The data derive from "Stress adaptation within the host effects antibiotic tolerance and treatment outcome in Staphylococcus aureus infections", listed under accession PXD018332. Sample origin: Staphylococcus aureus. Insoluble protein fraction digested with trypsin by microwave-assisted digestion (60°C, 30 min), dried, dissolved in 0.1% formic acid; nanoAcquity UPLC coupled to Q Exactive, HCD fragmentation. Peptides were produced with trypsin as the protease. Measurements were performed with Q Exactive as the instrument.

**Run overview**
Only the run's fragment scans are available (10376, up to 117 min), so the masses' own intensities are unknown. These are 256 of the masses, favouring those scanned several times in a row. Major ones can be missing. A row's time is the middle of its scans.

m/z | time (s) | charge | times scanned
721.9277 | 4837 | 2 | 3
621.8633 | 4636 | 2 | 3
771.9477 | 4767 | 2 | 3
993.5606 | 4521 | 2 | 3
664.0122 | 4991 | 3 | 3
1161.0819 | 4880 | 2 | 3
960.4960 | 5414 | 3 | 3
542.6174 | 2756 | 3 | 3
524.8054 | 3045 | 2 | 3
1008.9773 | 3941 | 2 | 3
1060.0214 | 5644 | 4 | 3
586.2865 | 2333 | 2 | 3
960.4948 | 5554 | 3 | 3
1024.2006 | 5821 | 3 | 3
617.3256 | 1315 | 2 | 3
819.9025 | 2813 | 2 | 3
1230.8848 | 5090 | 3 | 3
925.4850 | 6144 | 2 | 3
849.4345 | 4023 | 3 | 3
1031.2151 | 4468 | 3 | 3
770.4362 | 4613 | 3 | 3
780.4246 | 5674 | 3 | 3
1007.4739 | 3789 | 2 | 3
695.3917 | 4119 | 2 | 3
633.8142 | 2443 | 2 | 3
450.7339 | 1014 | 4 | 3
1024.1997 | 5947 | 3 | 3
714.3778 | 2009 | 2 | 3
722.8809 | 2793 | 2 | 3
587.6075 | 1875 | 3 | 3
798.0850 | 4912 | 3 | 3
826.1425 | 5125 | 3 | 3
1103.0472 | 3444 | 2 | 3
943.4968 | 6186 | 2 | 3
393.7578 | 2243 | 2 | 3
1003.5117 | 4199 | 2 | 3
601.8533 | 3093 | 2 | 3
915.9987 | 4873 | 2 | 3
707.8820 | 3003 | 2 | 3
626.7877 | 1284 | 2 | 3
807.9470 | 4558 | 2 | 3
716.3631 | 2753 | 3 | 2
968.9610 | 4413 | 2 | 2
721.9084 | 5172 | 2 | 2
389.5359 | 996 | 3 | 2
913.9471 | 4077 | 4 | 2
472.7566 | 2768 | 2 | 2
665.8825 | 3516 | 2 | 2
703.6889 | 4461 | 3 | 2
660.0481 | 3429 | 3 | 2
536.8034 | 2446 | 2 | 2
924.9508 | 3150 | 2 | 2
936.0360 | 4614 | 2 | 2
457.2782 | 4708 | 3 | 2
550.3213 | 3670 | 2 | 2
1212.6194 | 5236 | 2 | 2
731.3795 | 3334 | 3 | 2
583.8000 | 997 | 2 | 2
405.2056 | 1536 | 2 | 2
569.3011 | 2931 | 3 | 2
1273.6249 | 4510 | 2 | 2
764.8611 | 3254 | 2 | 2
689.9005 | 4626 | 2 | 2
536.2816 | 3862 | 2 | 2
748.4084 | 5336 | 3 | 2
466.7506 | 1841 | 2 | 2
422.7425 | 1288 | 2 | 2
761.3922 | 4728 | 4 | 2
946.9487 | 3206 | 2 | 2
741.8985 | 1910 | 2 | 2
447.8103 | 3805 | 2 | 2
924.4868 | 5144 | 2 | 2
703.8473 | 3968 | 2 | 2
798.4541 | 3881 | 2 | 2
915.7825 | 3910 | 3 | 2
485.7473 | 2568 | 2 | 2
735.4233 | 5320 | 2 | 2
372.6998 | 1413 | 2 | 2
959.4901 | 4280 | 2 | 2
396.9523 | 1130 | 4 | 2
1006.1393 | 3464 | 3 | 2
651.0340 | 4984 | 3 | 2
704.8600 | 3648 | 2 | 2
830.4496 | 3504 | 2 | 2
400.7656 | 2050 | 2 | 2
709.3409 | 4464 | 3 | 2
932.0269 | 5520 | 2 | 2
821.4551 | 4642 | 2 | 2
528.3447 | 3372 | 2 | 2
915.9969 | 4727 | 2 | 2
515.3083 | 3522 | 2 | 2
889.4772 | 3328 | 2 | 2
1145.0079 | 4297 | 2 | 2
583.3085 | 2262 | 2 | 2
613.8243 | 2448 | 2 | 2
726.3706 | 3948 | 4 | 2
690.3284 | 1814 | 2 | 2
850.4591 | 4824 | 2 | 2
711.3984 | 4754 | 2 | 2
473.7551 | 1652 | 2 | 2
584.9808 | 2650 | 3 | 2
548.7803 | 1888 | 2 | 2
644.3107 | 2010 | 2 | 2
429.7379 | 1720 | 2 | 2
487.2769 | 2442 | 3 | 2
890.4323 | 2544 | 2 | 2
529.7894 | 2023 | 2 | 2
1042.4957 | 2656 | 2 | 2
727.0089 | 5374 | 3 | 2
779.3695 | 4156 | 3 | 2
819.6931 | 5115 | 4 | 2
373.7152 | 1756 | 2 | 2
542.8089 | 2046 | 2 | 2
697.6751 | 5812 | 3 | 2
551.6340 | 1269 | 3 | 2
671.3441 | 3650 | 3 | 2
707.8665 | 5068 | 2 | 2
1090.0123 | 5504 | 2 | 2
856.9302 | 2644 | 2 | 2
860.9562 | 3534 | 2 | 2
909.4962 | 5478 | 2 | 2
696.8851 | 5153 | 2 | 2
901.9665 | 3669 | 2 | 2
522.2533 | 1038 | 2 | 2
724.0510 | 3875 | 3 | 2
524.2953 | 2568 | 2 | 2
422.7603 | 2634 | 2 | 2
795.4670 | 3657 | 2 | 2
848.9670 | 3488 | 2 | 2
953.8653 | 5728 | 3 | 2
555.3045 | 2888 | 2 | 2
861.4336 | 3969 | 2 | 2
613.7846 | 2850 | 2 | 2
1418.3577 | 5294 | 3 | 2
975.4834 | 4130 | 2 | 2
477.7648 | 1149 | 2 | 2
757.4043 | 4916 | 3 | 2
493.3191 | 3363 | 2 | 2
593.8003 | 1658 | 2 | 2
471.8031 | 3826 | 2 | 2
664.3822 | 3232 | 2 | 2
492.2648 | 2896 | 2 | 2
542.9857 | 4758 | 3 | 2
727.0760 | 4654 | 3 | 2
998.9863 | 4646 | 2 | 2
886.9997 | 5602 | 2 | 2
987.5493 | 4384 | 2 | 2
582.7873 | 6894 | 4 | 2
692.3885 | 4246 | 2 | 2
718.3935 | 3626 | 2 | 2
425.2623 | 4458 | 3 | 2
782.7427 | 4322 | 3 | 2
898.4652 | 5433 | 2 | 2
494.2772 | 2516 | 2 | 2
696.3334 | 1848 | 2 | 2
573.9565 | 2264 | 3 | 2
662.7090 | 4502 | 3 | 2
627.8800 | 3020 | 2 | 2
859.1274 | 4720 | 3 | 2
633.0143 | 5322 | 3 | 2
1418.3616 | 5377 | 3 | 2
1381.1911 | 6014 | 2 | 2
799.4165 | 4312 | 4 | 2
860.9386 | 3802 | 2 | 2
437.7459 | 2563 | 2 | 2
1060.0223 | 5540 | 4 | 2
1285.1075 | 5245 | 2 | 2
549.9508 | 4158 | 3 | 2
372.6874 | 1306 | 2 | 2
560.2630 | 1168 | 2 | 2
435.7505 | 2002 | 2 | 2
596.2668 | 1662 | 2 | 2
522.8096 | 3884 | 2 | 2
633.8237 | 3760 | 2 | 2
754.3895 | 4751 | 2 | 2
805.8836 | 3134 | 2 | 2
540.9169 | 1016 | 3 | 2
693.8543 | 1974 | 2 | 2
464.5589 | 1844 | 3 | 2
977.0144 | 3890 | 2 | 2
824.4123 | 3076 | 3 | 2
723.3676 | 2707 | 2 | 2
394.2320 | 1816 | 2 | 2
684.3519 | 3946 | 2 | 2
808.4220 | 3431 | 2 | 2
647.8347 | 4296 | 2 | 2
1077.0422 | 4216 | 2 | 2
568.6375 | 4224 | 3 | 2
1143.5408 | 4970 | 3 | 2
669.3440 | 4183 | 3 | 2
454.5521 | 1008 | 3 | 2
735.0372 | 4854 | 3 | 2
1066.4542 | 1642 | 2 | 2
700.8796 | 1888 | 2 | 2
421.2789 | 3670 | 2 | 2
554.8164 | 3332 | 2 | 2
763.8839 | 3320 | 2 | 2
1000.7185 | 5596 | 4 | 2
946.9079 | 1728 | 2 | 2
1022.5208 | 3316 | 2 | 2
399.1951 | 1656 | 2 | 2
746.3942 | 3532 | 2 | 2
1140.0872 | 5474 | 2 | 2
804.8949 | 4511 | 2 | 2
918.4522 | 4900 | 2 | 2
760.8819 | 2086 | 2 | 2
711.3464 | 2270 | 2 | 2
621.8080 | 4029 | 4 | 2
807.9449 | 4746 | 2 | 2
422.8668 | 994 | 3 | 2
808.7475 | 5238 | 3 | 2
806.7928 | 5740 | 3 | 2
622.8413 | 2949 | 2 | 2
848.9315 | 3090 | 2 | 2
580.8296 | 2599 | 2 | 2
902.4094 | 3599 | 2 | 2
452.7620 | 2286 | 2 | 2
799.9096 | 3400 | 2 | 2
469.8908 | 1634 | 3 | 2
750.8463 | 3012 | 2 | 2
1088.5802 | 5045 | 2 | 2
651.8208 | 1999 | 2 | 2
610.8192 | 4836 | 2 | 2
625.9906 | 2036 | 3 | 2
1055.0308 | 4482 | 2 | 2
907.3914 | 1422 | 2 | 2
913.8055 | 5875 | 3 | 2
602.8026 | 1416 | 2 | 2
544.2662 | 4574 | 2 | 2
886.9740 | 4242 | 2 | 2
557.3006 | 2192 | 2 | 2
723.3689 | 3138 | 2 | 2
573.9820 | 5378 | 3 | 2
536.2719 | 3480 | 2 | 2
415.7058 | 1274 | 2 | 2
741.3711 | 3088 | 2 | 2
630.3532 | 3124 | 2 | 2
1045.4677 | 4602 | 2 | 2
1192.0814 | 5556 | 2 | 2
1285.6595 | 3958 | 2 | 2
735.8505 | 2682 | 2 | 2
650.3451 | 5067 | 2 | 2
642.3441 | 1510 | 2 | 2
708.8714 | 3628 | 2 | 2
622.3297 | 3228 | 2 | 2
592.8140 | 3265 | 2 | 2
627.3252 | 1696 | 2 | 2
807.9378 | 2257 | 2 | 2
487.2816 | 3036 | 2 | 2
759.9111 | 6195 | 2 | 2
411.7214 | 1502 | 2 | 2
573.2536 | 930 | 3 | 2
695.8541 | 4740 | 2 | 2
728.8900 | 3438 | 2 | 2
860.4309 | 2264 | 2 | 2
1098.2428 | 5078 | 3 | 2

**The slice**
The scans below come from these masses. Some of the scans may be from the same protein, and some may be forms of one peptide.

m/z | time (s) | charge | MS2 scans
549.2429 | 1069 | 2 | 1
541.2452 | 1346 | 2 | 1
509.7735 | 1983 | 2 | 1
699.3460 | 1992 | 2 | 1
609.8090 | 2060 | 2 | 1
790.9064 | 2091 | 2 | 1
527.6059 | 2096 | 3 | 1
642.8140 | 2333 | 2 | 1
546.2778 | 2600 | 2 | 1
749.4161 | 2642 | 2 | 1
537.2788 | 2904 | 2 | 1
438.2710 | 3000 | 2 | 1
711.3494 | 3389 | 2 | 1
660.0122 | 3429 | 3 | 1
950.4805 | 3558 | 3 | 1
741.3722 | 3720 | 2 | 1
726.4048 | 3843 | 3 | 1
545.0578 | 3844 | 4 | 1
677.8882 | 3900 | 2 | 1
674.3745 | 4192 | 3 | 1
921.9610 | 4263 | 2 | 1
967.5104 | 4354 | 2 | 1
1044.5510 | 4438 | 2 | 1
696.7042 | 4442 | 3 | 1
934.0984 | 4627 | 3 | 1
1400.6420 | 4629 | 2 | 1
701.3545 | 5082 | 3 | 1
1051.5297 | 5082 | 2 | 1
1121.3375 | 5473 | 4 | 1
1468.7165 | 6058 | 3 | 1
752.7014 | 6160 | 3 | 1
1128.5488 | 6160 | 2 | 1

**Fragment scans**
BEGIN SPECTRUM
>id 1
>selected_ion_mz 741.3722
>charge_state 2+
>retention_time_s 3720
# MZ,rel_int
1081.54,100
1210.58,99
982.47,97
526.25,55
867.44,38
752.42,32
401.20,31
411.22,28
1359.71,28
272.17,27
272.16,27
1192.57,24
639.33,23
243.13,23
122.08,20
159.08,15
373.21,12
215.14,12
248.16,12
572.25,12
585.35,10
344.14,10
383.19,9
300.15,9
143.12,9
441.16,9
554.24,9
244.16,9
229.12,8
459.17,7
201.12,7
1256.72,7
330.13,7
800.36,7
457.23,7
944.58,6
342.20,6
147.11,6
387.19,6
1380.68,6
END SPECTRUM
Leading candidate: TGIEVDDLIDYTK, firm, 99%
Peak annotations: y1 (147.11); b2 (159.08); int EV-CO (201.12); int IE-CO (215.14); int EV (229.12); int IE (243.13); a3 (244.16); y2 (248.16); b3 (272.16); int GIE (300.15); int VDD (330.13); int IEV (342.20); int EVD (344.14); a4 (373.21); b4-H2O (383.19); b4 (401.20); y3 (411.22); int IEVD (457.23); int EVDD (459.17); y4 (526.25); y5 (639.33); y6 (752.42); y7 (867.44); y8 (982.47); y9 (1081.54); y10-H2O (1192.57); y10 (1210.58); y12 (1380.68)

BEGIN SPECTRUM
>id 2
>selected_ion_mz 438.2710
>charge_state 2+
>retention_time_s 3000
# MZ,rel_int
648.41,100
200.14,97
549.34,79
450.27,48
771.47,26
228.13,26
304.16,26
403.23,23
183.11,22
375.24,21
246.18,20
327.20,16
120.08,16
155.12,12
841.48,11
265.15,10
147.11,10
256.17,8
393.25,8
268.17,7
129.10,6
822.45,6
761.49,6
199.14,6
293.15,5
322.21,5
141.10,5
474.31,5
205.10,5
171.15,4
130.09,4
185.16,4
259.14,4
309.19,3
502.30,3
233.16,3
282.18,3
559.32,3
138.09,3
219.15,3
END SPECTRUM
Leading candidate: NLVVGFVK, firm, 99%
Peak annotations: imm(F) (120.08); y1-H2O (129.10); y1-NH3 (130.09); y1 (147.11); int VV-CO (171.15); int VV (199.14); a2 (200.14); int GF (205.10); b2 (228.13); y2 (246.18); int VVG (256.17); int VGF (304.16); b3-H2O (309.19); b3 (327.20); y3-H2O (375.24); y3 (393.25); int VVGF (403.23); y4 (450.27); y5 (549.34); y6 (648.41); y7 (761.49)

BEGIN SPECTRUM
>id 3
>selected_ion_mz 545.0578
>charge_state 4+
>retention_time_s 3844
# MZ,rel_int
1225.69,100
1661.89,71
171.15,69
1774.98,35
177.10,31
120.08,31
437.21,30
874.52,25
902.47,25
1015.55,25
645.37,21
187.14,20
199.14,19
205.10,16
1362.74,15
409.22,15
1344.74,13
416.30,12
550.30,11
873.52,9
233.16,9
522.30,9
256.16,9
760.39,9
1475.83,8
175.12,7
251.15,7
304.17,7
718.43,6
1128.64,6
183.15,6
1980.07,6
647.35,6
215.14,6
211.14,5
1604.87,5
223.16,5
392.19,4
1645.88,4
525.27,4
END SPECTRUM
Leading candidate: VVGFIGELHPILAADNDLKR, firm, 99%
Peak annotations: imm(F) (120.08); a2 (171.15); y1 (175.12); int GF-CO (177.10); int PI-CO (183.15); b2 (199.14); int GF (205.10); int PI (211.14); int LH-CO (223.16); int LH (251.15); b3 (256.16); int VGF (304.17); y3 (416.30); int GELH (437.21); y5 (645.37); y6 (760.39); y8 (902.47); y9 (1015.55); y10 (1128.64); y11 (1225.69); y12-H2O (1344.74); y12 (1362.74); y13 (1475.83); y14 (1604.87); y15 (1661.89); y16 (1774.98)

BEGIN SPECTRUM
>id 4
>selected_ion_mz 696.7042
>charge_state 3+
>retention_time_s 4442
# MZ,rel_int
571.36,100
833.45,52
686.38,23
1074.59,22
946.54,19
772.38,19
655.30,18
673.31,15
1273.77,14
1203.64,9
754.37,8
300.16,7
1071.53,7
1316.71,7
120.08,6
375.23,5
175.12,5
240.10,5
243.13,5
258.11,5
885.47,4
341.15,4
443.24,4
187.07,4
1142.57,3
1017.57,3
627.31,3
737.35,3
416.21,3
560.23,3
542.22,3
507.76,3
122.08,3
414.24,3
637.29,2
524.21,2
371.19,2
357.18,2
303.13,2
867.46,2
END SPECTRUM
Leading candidate: EQTSNIVIEGAIFDPVSIR, firm, 99%
Peak annotations: imm(F) (120.08); y1 (175.12); int EG (187.07); b2-H2O (240.10); int IE (243.13); b2 (258.11); int IEG (300.16); int TSN (303.13); b3-H2O (341.15); int IEGA (371.19); y3 (375.23); int SNIV (414.24); int TSNI (416.21); b5-H2O (542.22); b5 (560.23); y5 (571.36); b6-H2O (655.30); b6 (673.31); y6 (686.38); b7-H2O (754.37); b7 (772.38); y7 (833.45); b8-H2O (867.46); b8 (885.47); y8 (946.54); y9 (1017.57); b10 (1071.53); y10 (1074.59); b11 (1142.57); y11 (1203.64); y12 (1316.71)

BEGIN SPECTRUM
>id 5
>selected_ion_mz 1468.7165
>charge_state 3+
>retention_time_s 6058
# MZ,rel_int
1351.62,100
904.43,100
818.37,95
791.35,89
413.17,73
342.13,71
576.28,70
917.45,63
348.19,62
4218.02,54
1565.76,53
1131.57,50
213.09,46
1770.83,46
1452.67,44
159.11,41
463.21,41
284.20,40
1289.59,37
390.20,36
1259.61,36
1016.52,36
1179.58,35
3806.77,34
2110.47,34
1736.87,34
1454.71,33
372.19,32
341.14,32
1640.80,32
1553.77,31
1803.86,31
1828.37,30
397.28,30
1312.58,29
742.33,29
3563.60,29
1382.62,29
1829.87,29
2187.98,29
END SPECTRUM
Leading candidate: LFEIGNVFFANGEGELPDQVEYLSGILTGDYVVNQWQDK, tentative, 60%
Peak annotations: int GIL (284.20); int PDQ (341.14); b3-H2O (372.19); b3 (390.20); y4 (576.28); y6 (818.37); y7 (917.45); y8 (1016.52); y9 (1179.58); y11 (1351.62); y12 (1452.67); y13 (1565.76)

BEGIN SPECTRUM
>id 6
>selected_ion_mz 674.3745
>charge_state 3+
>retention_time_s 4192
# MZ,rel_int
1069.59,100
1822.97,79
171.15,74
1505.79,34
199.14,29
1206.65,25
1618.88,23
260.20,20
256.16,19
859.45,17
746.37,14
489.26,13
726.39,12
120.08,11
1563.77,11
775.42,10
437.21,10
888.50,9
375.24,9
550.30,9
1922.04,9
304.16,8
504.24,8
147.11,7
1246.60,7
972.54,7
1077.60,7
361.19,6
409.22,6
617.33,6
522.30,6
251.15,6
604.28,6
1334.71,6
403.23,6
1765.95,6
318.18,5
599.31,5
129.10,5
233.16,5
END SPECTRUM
Against scan 3, the neutral mass is about 156.10 Da lighter. The peaks in common include scan 3's b2 and b3. Shifted by that mass: scan 3's y3 to 260.20 (y2 here), y5 to 489.26 (y4 here), y8 to 746.37 (y7 here), y9 to 859.45 (y8 here), y10 to 972.54 (y9 here).
Leading candidate: VVGFIGELHPILAADNDLK, firm, 99%
Peak annotations: imm(F) (120.08); y1-H2O (129.10); y1 (147.11); a2 (171.15); b2 (199.14); int LH (251.15); b3 (256.16); y2 (260.20); int VGF (304.16); int GFI (318.18); a4 (375.24); b4 (403.23); int GELH (437.21); y4 (489.26); y7 (746.37); y8 (859.45); y9 (972.54); y10 (1069.59); y11 (1206.65); y14 (1505.79); y15 (1618.88); y16 (1765.95); y17 (1822.97); y18 (1922.04)

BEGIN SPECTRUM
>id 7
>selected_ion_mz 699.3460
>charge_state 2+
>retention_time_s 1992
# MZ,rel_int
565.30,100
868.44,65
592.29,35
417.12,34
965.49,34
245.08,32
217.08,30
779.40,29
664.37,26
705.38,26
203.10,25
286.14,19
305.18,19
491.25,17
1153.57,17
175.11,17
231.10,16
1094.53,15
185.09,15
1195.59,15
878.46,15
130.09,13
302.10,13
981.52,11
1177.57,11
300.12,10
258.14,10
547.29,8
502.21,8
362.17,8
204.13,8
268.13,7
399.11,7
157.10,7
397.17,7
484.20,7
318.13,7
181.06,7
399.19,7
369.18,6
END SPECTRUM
Leading candidate: TTTESVDVPYTGK, firm, 99%
Peak annotations: y1-NH3 (130.09); a2 (175.11); b2-H2O (185.09); b2 (203.10); y2 (204.13); int ES (217.08); int TE (231.10); b3-H2O (286.14); int TES-H2O (300.12); y3 (305.18); int TES (318.13); int PYT (362.17); b5-H2O (502.21); y5-H2O (547.29); y5 (565.30); y6 (664.37); y7 (779.40); y8 (878.46); y9 (965.49); y10 (1094.53); y11-H2O (1177.57); y11 (1195.59)

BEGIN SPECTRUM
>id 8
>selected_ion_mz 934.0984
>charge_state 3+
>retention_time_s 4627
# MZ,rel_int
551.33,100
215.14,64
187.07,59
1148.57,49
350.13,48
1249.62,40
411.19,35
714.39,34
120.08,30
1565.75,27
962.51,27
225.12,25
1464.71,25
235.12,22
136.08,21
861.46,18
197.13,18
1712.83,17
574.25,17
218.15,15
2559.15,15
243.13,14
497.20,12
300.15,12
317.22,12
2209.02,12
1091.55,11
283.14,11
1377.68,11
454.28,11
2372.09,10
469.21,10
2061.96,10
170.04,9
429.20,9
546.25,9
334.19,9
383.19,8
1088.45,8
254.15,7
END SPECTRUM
Leading candidate: ELGEYFSDFFTSQTGETFYPHVAK, firm, 99%
Peak annotations: imm(F) (120.08); imm(Y) (136.08); int GE (187.07); a2 (215.14); y2 (218.15); b2-H2O (225.12); int PH (235.12); b2 (243.13); b3 (300.15); y3 (317.22); int PHV (334.19); int GEY (350.13); b4-H2O (411.19); b4 (429.20); y4 (454.28); int GEYF (497.20); y5 (551.33); b5-H2O (574.25); y6 (714.39); y7 (861.46); y8 (962.51); b9 (1088.45); y9 (1091.55); y10 (1148.57); y11 (1249.62); y12 (1377.68); y13 (1464.71); y14 (1565.75); y15 (1712.83); y18 (2061.96); y19 (2209.02); y20 (2372.09)

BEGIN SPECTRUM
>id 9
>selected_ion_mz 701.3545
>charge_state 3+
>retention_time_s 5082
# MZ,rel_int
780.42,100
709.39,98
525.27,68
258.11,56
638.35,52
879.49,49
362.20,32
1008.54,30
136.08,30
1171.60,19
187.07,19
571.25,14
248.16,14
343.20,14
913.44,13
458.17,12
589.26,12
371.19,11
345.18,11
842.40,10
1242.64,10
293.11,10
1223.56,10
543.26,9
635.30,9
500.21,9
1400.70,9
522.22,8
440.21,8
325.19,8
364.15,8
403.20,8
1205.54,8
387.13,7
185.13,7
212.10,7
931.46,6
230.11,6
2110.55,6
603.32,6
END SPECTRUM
Leading candidate: ADALSMIGTAYEVAALYNTK, firm, 99%
Peak annotations: imm(Y) (136.08); int AL (185.13); b2 (187.07); a3 (230.11); y2 (248.16); b3 (258.11); int YE (293.11); a4 (343.20); y3-NH3 (345.18); y3 (362.20); int AYE (364.15); b4 (371.19); int ALSM (403.20); b5-H2O (440.21); y4 (525.27); b6-H2O (571.25); b6 (589.26); y5 (638.35); y6 (709.39); y7 (780.42); b9-H2O (842.40); y8 (879.49); b10-H2O (913.44); b10 (931.46); y9 (1008.54); y10 (1171.60); b12-H2O (1205.54); b12 (1223.56); y11 (1242.64); y13 (1400.70)

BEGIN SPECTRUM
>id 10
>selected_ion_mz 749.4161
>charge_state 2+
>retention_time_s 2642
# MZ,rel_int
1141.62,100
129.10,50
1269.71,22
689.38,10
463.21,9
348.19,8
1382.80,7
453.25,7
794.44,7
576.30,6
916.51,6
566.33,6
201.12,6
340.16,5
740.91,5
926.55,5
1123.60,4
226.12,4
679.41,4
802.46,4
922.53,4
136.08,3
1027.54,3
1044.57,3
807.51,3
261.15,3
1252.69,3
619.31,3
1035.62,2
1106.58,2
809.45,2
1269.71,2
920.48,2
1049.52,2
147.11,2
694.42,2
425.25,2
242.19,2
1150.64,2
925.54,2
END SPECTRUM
Leading candidate: DIKPQNILIDSNK, firm, 99%
Peak annotations: y1-H2O (129.10); y1 (147.11); a2 (201.12); int PQ (226.12); int IK (242.19); y2 (261.15); int PQN (340.16); y3 (348.19); int PQNI (453.25); y4 (463.21); int PQNIL (566.33); y5 (576.30); int PQNILI (679.41); y6 (689.38); parent-NH3^2+ (740.91); y7 (802.46); b7 (809.45); y8 (916.51); b8 (922.53); y9-NH3 (1027.54); b9 (1035.62); y9 (1044.57); y10-H2O (1123.60); y10 (1141.62); b10 (1150.64); y11-NH3 (1252.69); y11 (1269.71); y12 (1382.80)

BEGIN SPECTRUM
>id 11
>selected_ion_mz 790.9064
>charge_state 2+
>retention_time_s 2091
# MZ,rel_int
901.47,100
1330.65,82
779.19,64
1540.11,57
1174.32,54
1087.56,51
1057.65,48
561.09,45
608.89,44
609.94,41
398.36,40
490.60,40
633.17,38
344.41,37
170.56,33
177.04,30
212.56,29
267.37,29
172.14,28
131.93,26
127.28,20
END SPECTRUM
Leading candidate: HIQDSVPNVTTDVR, tentative, 60%
Peak annotations: y8 (901.47); y10 (1087.56); y12 (1330.65)

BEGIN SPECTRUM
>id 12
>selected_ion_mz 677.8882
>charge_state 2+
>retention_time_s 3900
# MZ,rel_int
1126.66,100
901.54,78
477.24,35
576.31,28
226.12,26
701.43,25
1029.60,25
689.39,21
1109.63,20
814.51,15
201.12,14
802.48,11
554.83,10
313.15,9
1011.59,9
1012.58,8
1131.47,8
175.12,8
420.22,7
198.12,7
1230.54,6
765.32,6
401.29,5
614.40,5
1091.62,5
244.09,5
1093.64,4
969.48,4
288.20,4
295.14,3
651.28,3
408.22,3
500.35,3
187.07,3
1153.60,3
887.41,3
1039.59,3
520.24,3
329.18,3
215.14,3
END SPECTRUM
Leading candidate: DIPQSLSNVILR, firm, 99%
Peak annotations: y1 (175.12); int PQ-CO (198.12); a2 (201.12); int PQ (226.12); y2 (288.20); int PQS-H2O (295.14); int PQS (313.15); int QSL (329.18); y3 (401.29); y4 (500.35); y10-H2O^2+ (554.83); y5 (614.40); y6 (701.43); y7 (814.51); y8 (901.54); y9-H2O (1011.59); y9-NH3 (1012.58); y9 (1029.60); y10-NH3 (1109.63); y10 (1126.66)
Likely also present: DAGLTNSDIDEVILVGGSTR, charge 3, m/z 678.01; its peaks: b2 (187.07); b3 (244.09); y4 (420.22); y5 (477.24); y6 (576.31); y7 (689.39); y8 (802.48); b9 (887.41); b11 (1131.47); b12 (1230.54)

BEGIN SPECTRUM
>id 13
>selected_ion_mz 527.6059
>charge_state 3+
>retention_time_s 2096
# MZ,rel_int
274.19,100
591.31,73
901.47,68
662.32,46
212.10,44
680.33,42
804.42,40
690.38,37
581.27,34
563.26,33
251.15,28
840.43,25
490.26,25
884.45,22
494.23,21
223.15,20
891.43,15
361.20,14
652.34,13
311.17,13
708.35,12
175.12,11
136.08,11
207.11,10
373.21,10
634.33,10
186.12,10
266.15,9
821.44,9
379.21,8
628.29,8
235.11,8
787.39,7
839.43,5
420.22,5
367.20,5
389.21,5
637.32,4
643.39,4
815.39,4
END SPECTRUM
Leading candidate: HIQDSVPNVTTDVR, firm, 99%
Peak annotations: y1 (175.12); int PN (212.10); a2 (223.15); b2 (251.15); y2 (274.19); int VPN (311.17); b3-H2O (361.20); b3 (379.21); y3 (389.21); y4 (490.26); b4 (494.23); b5-H2O (563.26); b5 (581.27); y5 (591.31); int PNVTTD (628.29); a6 (652.34); b6-H2O (662.32); b6 (680.33); y6 (690.38); y7-NH3 (787.39); y7 (804.42); y8-NH3 (884.45); b8 (891.43); y8 (901.47)

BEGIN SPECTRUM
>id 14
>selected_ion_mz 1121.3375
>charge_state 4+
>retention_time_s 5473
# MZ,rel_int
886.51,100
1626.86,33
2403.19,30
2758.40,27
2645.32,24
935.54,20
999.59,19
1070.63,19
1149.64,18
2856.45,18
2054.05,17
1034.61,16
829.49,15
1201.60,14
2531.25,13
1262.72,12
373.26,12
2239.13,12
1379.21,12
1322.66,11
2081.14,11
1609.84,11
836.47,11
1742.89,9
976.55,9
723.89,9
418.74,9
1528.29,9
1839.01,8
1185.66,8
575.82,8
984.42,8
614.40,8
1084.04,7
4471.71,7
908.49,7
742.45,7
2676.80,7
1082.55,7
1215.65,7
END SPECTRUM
Leading candidate: AGIRPINNVVDISNYVLLEYGQPLHMFDQDAIGSQQIVVR, firm, 99%
Peak annotations: y3 (373.26); b8^2+ (418.74); y5 (614.40); b14-NH3^2+ (723.89); y6 (742.45); y7 (829.49); b8 (836.47); y8 (886.51); b9 (935.54); b18^2+ (976.55); y9 (999.59); b10 (1034.61); y10 (1070.63); y19-H2O^2+ (1082.55); b11 (1149.64); y11 (1185.66); y21^2+ (1201.60); b12 (1262.72); y23^2+ (1322.66); y24^2+ (1379.21); b15-NH3 (1609.84); b15 (1626.86); b17 (1839.01); y18 (2054.05); b19 (2081.14); y20 (2239.13); y22 (2531.25); y25 (2856.45)

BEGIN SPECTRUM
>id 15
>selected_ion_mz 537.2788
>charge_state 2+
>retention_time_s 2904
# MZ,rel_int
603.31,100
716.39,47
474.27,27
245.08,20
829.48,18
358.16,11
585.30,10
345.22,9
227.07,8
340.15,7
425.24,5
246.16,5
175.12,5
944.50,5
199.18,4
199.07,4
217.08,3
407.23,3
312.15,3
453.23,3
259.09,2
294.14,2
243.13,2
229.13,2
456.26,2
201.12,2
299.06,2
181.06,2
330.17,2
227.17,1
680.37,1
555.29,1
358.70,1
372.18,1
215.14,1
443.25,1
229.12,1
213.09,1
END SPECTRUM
Leading candidate: EDLIEEVAR, firm, 99%
Peak annotations: y1 (175.12); int LI-CO (199.18); int DL-CO (201.12); int IE-CO (215.14); a2 (217.08); b2-H2O (227.07); int LI (227.17); int DL (229.12); y2-NH3 (229.13); int IE (243.13); b2 (245.08); y2 (246.16); int EE (259.09); a3 (330.17); b3-H2O (340.15); y3 (345.22); b3 (358.16); y6^2+ (358.70); int IEE (372.18); b4-H2O (453.23); y4-H2O (456.26); y4 (474.27); y5-H2O (585.30); y5 (603.31); y6 (716.39); y7 (829.48); y8 (944.50)

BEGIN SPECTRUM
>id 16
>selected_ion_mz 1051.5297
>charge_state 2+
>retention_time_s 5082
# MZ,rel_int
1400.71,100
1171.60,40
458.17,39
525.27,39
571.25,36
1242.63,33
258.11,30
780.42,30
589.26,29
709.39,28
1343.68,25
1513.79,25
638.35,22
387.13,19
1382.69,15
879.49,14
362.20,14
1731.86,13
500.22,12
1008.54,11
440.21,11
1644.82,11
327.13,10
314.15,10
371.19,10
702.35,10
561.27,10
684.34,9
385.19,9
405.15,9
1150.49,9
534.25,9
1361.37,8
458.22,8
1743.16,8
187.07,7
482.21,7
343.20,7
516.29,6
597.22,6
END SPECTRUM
The same neutral mass as scan 9, in a different charge state and at about the same time. The peaks in common include scan 9's y5, y6, y7, y8, y9, y10, y11 and y13.
Leading candidate: ADALSMIGTAYEVAALYNTK, firm, 99%
Peak annotations: b2 (187.07); b3 (258.11); a4 (343.20); y3 (362.20); b4 (371.19); b5-H2O (440.21); b5 (458.22); y4 (525.27); a6 (561.27); b6-H2O (571.25); b6 (589.26); y5 (638.35); b7-H2O (684.34); b7 (702.35); y6 (709.39); y7 (780.42); y8 (879.49); y9 (1008.54); y10 (1171.60); y11 (1242.63); y12 (1343.68); y13-H2O (1382.69); y13 (1400.71); y14 (1513.79); y15 (1644.82); y16 (1731.86)

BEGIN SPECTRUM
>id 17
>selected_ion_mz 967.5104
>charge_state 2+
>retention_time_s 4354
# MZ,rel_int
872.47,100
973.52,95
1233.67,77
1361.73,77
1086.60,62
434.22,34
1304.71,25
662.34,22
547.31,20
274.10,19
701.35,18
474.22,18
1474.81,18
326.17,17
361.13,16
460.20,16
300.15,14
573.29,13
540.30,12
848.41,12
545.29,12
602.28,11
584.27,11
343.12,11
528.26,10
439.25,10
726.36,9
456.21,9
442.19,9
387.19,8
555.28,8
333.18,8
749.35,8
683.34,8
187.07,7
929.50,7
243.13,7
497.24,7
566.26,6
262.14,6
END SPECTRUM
Leading candidate: VSSGELGAFITPIDITADK, firm, 99%
Peak annotations: int GE (187.07); int EL (243.13); y2 (262.14); int SGE (274.10); int GEL (300.15); int PID (326.17); y3 (333.18); int SSGE (361.13); int SGEL (387.19); y4 (434.22); int PIDI (439.25); b5-H2O (442.19); b5 (460.20); int PIDIT (540.30); a6 (545.29); y5 (547.31); b6-H2O (555.28); b6 (573.29); y6 (662.34); b8-H2O (683.34); b8 (701.35); b9 (848.41); y8 (872.47); y9 (973.52); y10 (1086.60); y11 (1233.67); y12 (1304.71); y13 (1361.73); y14 (1474.81)

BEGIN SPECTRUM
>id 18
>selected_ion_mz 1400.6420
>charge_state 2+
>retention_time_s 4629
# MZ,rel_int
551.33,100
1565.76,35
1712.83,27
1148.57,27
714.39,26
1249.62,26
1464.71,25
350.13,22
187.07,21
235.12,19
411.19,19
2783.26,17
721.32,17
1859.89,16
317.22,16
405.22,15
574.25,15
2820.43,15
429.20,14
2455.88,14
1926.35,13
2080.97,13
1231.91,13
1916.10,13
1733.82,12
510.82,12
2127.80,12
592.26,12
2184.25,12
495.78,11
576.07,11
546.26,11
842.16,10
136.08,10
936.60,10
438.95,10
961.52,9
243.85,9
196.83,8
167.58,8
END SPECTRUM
The same neutral mass as scan 8, at another charge and at about the same time. Recurring here: that scan's y3, y5, y6, y10, y11, y13, y14 and y15.
Leading candidate: ELGEYFSDFFTSQTGETFYPHVAK, good, 90%
Peak annotations: imm(Y) (136.08); int GE (187.07); int PH (235.12); y3 (317.22); int GEY (350.13); int PHVA (405.22); b4-H2O (411.19); b4 (429.20); y5 (551.33); b5-H2O (574.25); b5 (592.26); y6 (714.39); b6-H2O (721.32); y10 (1148.57); y11 (1249.62); y13 (1464.71); y14 (1565.76); y15 (1712.83); y16 (1859.89)

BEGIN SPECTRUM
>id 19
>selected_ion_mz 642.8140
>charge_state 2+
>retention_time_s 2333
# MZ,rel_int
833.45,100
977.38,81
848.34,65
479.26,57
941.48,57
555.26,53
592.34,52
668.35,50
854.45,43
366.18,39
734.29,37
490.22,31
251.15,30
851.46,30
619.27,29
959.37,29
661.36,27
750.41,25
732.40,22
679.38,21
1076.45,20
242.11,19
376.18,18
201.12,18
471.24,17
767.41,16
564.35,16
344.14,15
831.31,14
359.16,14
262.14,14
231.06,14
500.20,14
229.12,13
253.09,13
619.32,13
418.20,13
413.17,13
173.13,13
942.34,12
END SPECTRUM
Leading candidate: DDLSSVLHENR, firm, 99%
Peak annotations: b2 (231.06); b3 (344.14); b4-H2O (413.17); y3 (418.20); y8^2+ (471.24); b5-H2O (500.20); y4 (555.26); y5 (668.35); y6 (767.41); y7 (854.45); y8 (941.48)
Likely also present: IHDLISATVENDENNDK, charge 3, m/z 642.97; its peaks: b2 (251.15); y2 (262.14); b3 (366.18); y3 (376.18); b4 (479.26); y4 (490.22); b5 (592.34); y5 (619.27); b6 (679.38); y6 (734.29); b7 (750.41); y7 (848.34); b8 (851.46); y8 (977.38); y9 (1076.45)

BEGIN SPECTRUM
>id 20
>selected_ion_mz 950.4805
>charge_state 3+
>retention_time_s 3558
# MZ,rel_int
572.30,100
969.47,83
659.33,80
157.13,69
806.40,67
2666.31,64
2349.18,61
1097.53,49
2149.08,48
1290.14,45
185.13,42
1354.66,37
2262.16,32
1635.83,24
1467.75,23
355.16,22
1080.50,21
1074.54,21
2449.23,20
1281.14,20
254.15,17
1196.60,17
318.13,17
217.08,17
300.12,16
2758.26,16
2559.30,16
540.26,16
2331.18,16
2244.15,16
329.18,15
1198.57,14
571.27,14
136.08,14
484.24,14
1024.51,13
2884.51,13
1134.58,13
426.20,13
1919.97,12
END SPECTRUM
Leading candidate: AISETSLTQTNHVLGTVQYFSPEQAK, tentative, 45%; alternatively ALSETSLTQTNHVLGTVQYFSPEQAK, tentative, 45%
Peak annotations for the leading candidate: imm(Y) (136.08); a2 (157.13); b2 (185.13); int SE (217.08); b3-H2O (254.15); int SET-H2O (300.12); int SET (318.13); y3-NH3 (329.18); int PEQ (355.16); int PEQA (426.20); b5-H2O (484.24); y9-H2O^2+ (540.26); b6-H2O (571.27); y5 (572.30); y6 (659.33); y7 (806.40); y8 (969.47); y19^2+ (1074.54); y9-NH3 (1080.50); y9 (1097.53); y10 (1196.60); y23-NH3^2+ (1281.14); y12 (1354.66); y13 (1467.75); b16-H2O (1635.83); y21-NH3 (2331.18); y22 (2449.23)

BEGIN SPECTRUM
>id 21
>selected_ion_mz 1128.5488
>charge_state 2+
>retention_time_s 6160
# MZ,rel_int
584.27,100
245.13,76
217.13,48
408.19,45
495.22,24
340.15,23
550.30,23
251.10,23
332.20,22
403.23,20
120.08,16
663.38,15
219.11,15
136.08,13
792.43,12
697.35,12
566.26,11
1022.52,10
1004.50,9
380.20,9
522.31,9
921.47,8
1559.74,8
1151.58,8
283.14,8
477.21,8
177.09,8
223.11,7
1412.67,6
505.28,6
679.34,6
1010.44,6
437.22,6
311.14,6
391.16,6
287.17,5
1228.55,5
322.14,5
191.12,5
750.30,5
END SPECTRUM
Leading candidate: AFIAFLEETFDQFLPFYSA, firm, 99%
Peak annotations: imm(F) (120.08); imm(Y) (136.08); y2 (177.09); a2 (191.12); int PF-CO (217.13); b2 (219.11); int YS-CO (223.11); int PF (245.13); int YS (251.10); int FY-CO (283.14); int FY (311.14); y3-H2O (322.14); b3 (332.20); y3 (340.15); int FDQ (391.16); b4 (403.23); int PFY (408.19); int PFYS (495.22); int FLPF (505.28); a5 (522.31); b5 (550.30); y5-H2O (566.26); y5 (584.27); b6 (663.38); y6-H2O (679.34); y6 (697.35); b7 (792.43); b8 (921.47); b9-H2O (1004.50); b9 (1022.52); b10-H2O (1151.58); b12 (1412.67); b13 (1559.74)

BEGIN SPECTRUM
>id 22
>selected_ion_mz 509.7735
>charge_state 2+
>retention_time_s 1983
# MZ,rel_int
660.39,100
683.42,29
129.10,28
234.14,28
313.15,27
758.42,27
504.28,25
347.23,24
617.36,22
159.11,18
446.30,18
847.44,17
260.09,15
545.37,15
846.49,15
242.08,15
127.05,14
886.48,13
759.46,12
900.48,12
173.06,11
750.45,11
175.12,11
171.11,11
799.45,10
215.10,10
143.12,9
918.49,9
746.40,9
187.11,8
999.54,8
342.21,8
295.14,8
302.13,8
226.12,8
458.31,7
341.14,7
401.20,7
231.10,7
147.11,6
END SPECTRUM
Leading candidate: GDSVDVVISK, firm, 99%
Peak annotations: y1-H2O (129.10); y1 (147.11); int SV-CO (159.11); b2 (173.06); int SV (187.11); int VD (215.10); y2 (234.14); b3-H2O (242.08); b3 (260.09); int DSV (302.13); b4-H2O (341.14); y3 (347.23); int SVDV (401.20); y4 (446.30); y5 (545.37); y6 (660.39); y7 (759.46); y8 (846.49)

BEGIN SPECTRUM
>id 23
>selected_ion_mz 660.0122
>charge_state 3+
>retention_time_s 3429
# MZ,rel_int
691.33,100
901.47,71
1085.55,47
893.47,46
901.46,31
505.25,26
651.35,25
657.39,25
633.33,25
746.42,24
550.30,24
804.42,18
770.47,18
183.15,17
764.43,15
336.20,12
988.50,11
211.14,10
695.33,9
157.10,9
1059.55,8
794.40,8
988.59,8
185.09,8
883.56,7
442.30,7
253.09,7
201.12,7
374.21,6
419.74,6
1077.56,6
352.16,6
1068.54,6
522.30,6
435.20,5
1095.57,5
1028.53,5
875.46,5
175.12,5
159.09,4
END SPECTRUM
Leading candidate: VVHDVTIEPSPIWMQAR, firm, 99%
Peak annotations: int PS-CO (157.10); imm(W) (159.09); y1 (175.12); int PI-CO (183.15); int PS (185.09); int VT (201.12); int PI (211.14); int HD (253.09); b3 (336.20); int VHD (352.16); y3 (374.21); y4 (505.25); a5 (522.30); b5 (550.30); b6-H2O (633.33); b6 (651.35); y5 (691.33); b7-H2O (746.42); b7 (764.43); y6 (804.42); b8-H2O (875.46); b8 (893.47); y7 (901.47); y8 (988.50); b10-H2O (1059.55); b10 (1077.56); y9 (1085.55)
Likely also present: AQKPVDNITQIIGGTPVVK, charge 3, m/z 660.05; its peaks: y4 (442.30); y7 (657.39); y8 (770.47); y9 (883.56); b10 (1095.57)

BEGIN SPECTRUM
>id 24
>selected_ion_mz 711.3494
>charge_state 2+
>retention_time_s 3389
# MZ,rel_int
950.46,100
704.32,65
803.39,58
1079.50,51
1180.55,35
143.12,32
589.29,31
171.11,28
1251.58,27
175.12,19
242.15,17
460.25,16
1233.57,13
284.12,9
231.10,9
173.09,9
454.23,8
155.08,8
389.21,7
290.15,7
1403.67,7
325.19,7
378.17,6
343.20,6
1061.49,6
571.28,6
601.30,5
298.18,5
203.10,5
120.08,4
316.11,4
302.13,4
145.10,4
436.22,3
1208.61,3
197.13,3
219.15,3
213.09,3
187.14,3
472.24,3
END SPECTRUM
Leading candidate: GIATEFVDEAVDR, firm, 99%
Peak annotations: imm(F) (120.08); a2 (143.12); int AT-CO (145.10); int AT-H2O (155.08); b2 (171.11); int AT (173.09); y1 (175.12); int TE-CO (203.10); int TE-H2O (213.09); int TE (231.10); b3 (242.15); int ATE-H2O (284.12); y2 (290.15); int ATE (302.13); int DEA (316.11); b4-H2O (325.19); b4 (343.20); int TEF (378.17); y3 (389.21); b5-H2O (454.23); y4 (460.25); b5 (472.24); y5-H2O (571.28); y5 (589.29); b6-H2O (601.30); y6 (704.32); y7 (803.39); y8 (950.46); y9-H2O (1061.49); y9 (1079.50); y10 (1180.55); y11-H2O (1233.57); y11 (1251.58)

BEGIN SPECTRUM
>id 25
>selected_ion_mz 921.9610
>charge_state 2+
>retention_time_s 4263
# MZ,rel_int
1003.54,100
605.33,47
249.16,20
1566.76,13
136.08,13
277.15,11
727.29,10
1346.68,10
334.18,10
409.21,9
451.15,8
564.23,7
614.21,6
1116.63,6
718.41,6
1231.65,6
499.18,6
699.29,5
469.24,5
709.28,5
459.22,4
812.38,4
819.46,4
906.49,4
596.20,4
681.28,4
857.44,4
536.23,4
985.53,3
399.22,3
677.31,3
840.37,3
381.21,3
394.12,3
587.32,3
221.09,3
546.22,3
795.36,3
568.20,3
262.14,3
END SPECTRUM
Leading candidate: IYGYDDIPSTLPVFDK, firm, 99%
Peak annotations: imm(Y) (136.08); int YG (221.09); a2 (249.16); y2 (262.14); b2 (277.15); b3 (334.18); int YDD (394.12); int IPST (399.22); y3 (409.21); int GYDD (451.15); int PVFD (459.22); int YGYD (499.18); y5-H2O (587.32); y5 (605.33); a6 (699.29); b6-H2O (709.28); y6 (718.41); b6 (727.29); a7 (812.38); y7 (819.46); b7 (840.37); y8 (906.49); y9-H2O (985.53); y9 (1003.54); y10 (1116.63); y11 (1231.65); y12 (1346.68); y14 (1566.76)

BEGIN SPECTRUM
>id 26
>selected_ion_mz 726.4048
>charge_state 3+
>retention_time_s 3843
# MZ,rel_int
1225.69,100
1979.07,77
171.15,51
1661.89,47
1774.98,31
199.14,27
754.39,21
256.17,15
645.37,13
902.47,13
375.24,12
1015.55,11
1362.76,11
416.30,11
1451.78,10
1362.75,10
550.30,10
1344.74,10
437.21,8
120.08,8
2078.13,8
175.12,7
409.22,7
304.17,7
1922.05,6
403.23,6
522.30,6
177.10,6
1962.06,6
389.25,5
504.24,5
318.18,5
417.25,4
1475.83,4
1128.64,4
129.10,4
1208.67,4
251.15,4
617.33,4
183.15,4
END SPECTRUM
Same neutral mass as scan 3, at another charge and at about the same time. The peaks in common include that scan's y8, y9, y10, y11, y12, y13, y15 and y16.
Leading candidate: VVGFIGELHPILAADNDLKR, firm, 99%
Peak annotations: imm(F) (120.08); a2 (171.15); y1 (175.12); b2 (199.14); int LH (251.15); b3 (256.17); int VGF (304.17); int GFI (318.18); a4 (375.24); b4 (403.23); y3 (416.30); int VGFI (417.25); int GELH (437.21); y5 (645.37); y8 (902.47); y9 (1015.55); y10 (1128.64); y11-NH3 (1208.67); y11 (1225.69); y12-H2O (1344.74); y12 (1362.75); y13 (1475.83); y15 (1661.89); y16 (1774.98); y17 (1922.05); y18-NH3 (1962.06); y18 (1979.07); y19 (2078.13)

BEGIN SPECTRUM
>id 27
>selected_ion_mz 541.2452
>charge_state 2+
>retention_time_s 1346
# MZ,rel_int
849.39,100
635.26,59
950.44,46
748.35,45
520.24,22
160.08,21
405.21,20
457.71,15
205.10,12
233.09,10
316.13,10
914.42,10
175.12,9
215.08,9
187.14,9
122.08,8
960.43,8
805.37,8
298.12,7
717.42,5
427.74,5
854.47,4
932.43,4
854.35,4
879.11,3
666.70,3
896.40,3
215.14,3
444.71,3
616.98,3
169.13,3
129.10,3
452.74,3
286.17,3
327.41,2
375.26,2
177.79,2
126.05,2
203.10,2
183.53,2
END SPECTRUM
Leading candidate: MTTLDDTER, firm, 99%
Peak annotations: y1 (175.12); int TL-CO (187.14); int TT (203.10); a2 (205.10); b2-H2O (215.08); int TL (215.14); b2 (233.09); b3-H2O (316.13); y3 (405.21); y4 (520.24); y5 (635.26); y6 (748.35); y7 (849.39); y8-H2O (932.43); y8 (950.44)

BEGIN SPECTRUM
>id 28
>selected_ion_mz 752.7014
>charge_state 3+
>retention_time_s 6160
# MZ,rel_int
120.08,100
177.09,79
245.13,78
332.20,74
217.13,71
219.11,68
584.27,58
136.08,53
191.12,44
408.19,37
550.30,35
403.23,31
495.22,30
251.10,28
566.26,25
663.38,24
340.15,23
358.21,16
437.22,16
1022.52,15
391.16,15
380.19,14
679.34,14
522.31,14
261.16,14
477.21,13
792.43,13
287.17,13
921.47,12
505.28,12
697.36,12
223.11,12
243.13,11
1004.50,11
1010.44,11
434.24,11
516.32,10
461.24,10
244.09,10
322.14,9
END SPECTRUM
Same neutral mass as scan 21, in a different charge state and at about the same time. Shared peaks include that scan's b6, b7, b8, b9, y2, y3, y5 and y6.
Leading candidate: AFIAFLEETFDQFLPFYSA, firm, 99%
Peak annotations: imm(F) (120.08); imm(Y) (136.08); y2 (177.09); a2 (191.12); int PF-CO (217.13); b2 (219.11); int YS-CO (223.11); int LE (243.13); int DQ (244.09); int PF (245.13); int YS (251.10); int FI (261.16); y3-H2O (322.14); b3 (332.20); y3 (340.15); int FLP (358.21); int FDQ (391.16); b4 (403.23); int PFY (408.19); int AFLE (461.24); int PFYS (495.22); int FLPF (505.28); a5 (522.31); b5 (550.30); y5-H2O (566.26); y5 (584.27); b6 (663.38); y6-H2O (679.34); y6 (697.36); b7 (792.43); b8 (921.47); b9-H2O (1004.50); b9 (1022.52)

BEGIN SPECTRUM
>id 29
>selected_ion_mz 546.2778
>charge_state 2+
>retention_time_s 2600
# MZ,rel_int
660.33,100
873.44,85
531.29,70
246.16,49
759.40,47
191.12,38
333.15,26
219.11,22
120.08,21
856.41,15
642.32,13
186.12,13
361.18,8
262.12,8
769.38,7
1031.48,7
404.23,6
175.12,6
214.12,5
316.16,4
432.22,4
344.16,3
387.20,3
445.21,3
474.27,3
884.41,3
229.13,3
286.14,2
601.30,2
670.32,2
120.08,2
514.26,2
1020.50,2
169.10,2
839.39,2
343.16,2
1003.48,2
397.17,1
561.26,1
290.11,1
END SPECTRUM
Leading candidate: AFNVEGLDAR, firm, 99%
Peak annotations: imm(F) (120.08); y1 (175.12); int NV-CO (186.12); a2 (191.12); int NV (214.12); b2 (219.11); y2-NH3 (229.13); y2 (246.16); int FN (262.12); int VEG (286.14); b3 (333.15); int NVE (343.16); y3-NH3 (344.16); y3 (361.18); a4 (404.23); b4 (432.22); y4 (474.27); y5-NH3 (514.26); y5 (531.29); b5 (561.26); y6-H2O (642.32); y6 (660.33); y7 (759.40); y8-NH3 (856.41); y8 (873.44); y9-NH3 (1003.48); y9 (1020.50)

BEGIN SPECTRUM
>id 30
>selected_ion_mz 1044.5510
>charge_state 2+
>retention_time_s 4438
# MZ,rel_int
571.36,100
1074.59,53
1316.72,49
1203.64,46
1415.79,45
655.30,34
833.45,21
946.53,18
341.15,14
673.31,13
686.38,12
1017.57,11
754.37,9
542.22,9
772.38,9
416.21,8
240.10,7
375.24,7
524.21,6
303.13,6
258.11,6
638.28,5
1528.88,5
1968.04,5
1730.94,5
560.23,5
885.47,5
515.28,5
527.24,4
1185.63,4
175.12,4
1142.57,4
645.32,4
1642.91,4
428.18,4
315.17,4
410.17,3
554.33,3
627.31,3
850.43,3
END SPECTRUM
The same neutral mass as scan 4, in a different charge state and at about the same time. The peaks in common include scan 4's y5, y6, y7, y8, y9, y10, y11 and y12.
Leading candidate: EQTSNIVIEGAIFDPVSIR, firm, 99%
Peak annotations: y1 (175.12); b2-H2O (240.10); b2 (258.11); int TSN (303.13); int SNI (315.17); b3-H2O (341.15); y3 (375.24); int TSNI (416.21); b4-H2O (428.18); b5-H2O (542.22); y5-NH3 (554.33); b5 (560.23); y5 (571.36); a6 (645.32); b6-H2O (655.30); b6 (673.31); y6 (686.38); b7-H2O (754.37); b7 (772.38); y7 (833.45); b8 (885.47); y8 (946.53); y9 (1017.57); y10 (1074.59); b11 (1142.57); y11-H2O (1185.63); y11 (1203.64); y12 (1316.72); y13 (1415.79); y14 (1528.88); y15 (1642.91)

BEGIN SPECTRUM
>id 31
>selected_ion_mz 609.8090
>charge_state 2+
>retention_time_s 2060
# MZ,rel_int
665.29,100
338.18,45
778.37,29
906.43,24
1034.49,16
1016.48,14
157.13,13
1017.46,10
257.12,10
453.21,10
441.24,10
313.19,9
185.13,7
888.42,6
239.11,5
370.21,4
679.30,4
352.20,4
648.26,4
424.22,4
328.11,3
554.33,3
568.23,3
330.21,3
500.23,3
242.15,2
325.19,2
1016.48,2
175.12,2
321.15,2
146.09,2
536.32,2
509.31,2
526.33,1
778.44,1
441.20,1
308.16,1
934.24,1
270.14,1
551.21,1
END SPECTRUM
Leading candidate: AIQQLPDDYR, firm, 99%
Peak annotations: a2 (157.13); y1 (175.12); b2 (185.13); int IQ (242.15); int QQ (257.12); b3 (313.19); y2-NH3 (321.15); int PDD (328.11); y2 (338.18); int IQQ (370.21); b4-NH3 (424.22); int LPDD (441.20); b4 (441.24); y3 (453.21); a5 (526.33); b5-H2O (536.32); y4-NH3 (551.21); b5 (554.33); y4 (568.23); y5-NH3 (648.26); y5 (665.29); y6 (778.37); y7-H2O (888.42); y7 (906.43); y8-H2O (1016.48); y8-NH3 (1017.46); y8 (1034.49)

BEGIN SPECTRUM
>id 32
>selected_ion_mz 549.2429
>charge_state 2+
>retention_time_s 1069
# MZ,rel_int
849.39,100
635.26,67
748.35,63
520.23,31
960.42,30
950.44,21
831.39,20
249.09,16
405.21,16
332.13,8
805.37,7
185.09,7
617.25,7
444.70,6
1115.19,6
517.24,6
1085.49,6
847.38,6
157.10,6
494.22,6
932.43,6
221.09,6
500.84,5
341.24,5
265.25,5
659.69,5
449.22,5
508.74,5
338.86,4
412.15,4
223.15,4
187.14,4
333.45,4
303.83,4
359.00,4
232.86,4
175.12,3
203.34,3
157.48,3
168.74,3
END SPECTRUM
Relative to scan 27, the neutral mass is about 16.00 Da heavier. Recurring here: that scan's y1, y3, y4, y5, y6, y7 and y8. Shifted by that mass: scan 27's b2 to 249.09.
Leading candidate: M[Oxidation]TTLDDTER, firm, 99%
Peak annotations: y1 (175.12); b2-CH4SO (185.09); a2 (221.09); b2 (249.09); b3-H2O (332.13); y3 (405.21); parent-CH4SO^2+ (517.24); y4 (520.23); y5-H2O (617.25); y5 (635.26); y6 (748.35); y7-H2O (831.39); y7 (849.39); y8-H2O (932.43); y8 (950.44)

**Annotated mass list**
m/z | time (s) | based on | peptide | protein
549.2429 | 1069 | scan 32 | M[Oxidation]TTLDDTER | pheT
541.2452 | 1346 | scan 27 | MTTLDDTER | pheT
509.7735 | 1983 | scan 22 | GDSVDVVISK | prkC
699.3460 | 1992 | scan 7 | TTTESVDVPYTGK | prkC
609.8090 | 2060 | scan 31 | AIQQLPDDYR | UPF0637 protein ACR79_03995 (A0A0D6GKV9) (or a close relative)
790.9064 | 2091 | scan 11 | HIQDSVPNVTTDVR (uncertain) | prkC, if the peptide is right
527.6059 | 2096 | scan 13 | HIQDSVPNVTTDVR | prkC
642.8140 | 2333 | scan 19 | DDLSSVLHENR | prkC
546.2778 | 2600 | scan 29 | AFNVEGLDAR | UPF0637 protein ACR79_03995 (A0A0D6GKV9) (or a close relative)
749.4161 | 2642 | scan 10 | DIKPQNILIDSNK | prkC
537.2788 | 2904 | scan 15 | EDLIEEVAR | pheT
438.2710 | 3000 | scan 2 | NLVVGFVK | pheT
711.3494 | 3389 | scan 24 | GIATEFVDEAVDR | pheT
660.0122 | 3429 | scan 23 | VVHDVTIEPSPIWMQAR | pheT
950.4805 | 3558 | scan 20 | AISETSLTQTNHVLGTVQYFSPEQAK (I or L uncertain) | prkC
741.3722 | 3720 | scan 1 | TGIEVDDLIDYTK | pheT
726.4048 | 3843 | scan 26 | VVGFIGELHPILAADNDLKR | a variant or close relative of pheT
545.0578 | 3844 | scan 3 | VVGFIGELHPILAADNDLKR | a variant or close relative of pheT
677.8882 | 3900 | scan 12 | DIPQSLSNVILR | prkC
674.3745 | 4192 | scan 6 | VVGFIGELHPILAADNDLK | a variant or close relative of pheT
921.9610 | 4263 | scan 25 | IYGYDDIPSTLPVFDK | pheT
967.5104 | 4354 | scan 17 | VSSGELGAFITPIDITADK | pheT
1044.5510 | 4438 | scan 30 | EQTSNIVIEGAIFDPVSIR | pheT
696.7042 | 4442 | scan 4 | EQTSNIVIEGAIFDPVSIR | pheT
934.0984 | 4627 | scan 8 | ELGEYFSDFFTSQTGETFYPHVAK | UPF0637 protein ACR79_03995 (A0A0D6GKV9) (or a close relative)
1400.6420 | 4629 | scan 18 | ELGEYFSDFFTSQTGETFYPHVAK | UPF0637 protein ACR79_03995 (A0A0D6GKV9) (or a close relative)
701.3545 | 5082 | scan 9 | ADALSMIGTAYEVAALYNTK | pheT
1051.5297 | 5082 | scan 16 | ADALSMIGTAYEVAALYNTK | pheT
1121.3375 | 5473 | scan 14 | AGIRPINNVVDISNYVLLEYGQPLHMFDQDAIGSQQIVVR | pheT
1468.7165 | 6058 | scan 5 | LFEIGNVFFANGEGELPDQVEYLSGILTGDYVVNQWQDK (uncertain) | a variant or close relative of pheT, if the peptide is right
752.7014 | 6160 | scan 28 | AFIAFLEETFDQFLPFYSA | UPF0637 protein ACR79_03995 (A0A0D6GKV9) (or a close relative)
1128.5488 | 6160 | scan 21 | AFIAFLEETFDQFLPFYSA | UPF0637 protein ACR79_03995 (A0A0D6GKV9) (or a close relative)

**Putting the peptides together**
- Scans 1, 2, 3, 4, 6, 9, 14, 15, 16, 17, 23, 24, 25, 26, 27, 30 and 32: 13 peptides of Phenylalanine--tRNA ligase beta subunit (pheT, P67040) or of its close relatives. Scan 5 may belong here too.
- Scans 7, 10, 12, 13, 19, 20 and 22: 7 peptides of Serine/threonine-protein kinase PrkC (prkC, A0A0U1MJC3). These scans cover residues 133-145, 157-182, 221-234, 236-247, 265-275, 431-440 and 586-598 of its 664 residues. Scan 11 may belong here too.
- Scans 8, 18, 21, 28, 29 and 31: 4 peptides of UPF0637 protein ACR79_03995 (ACR79_03995, A0A0D6GKV9). These scans cover residues 13-22, 36-59, 123-132 and 186-204 of its 204 residues. Each could also come from a close relative.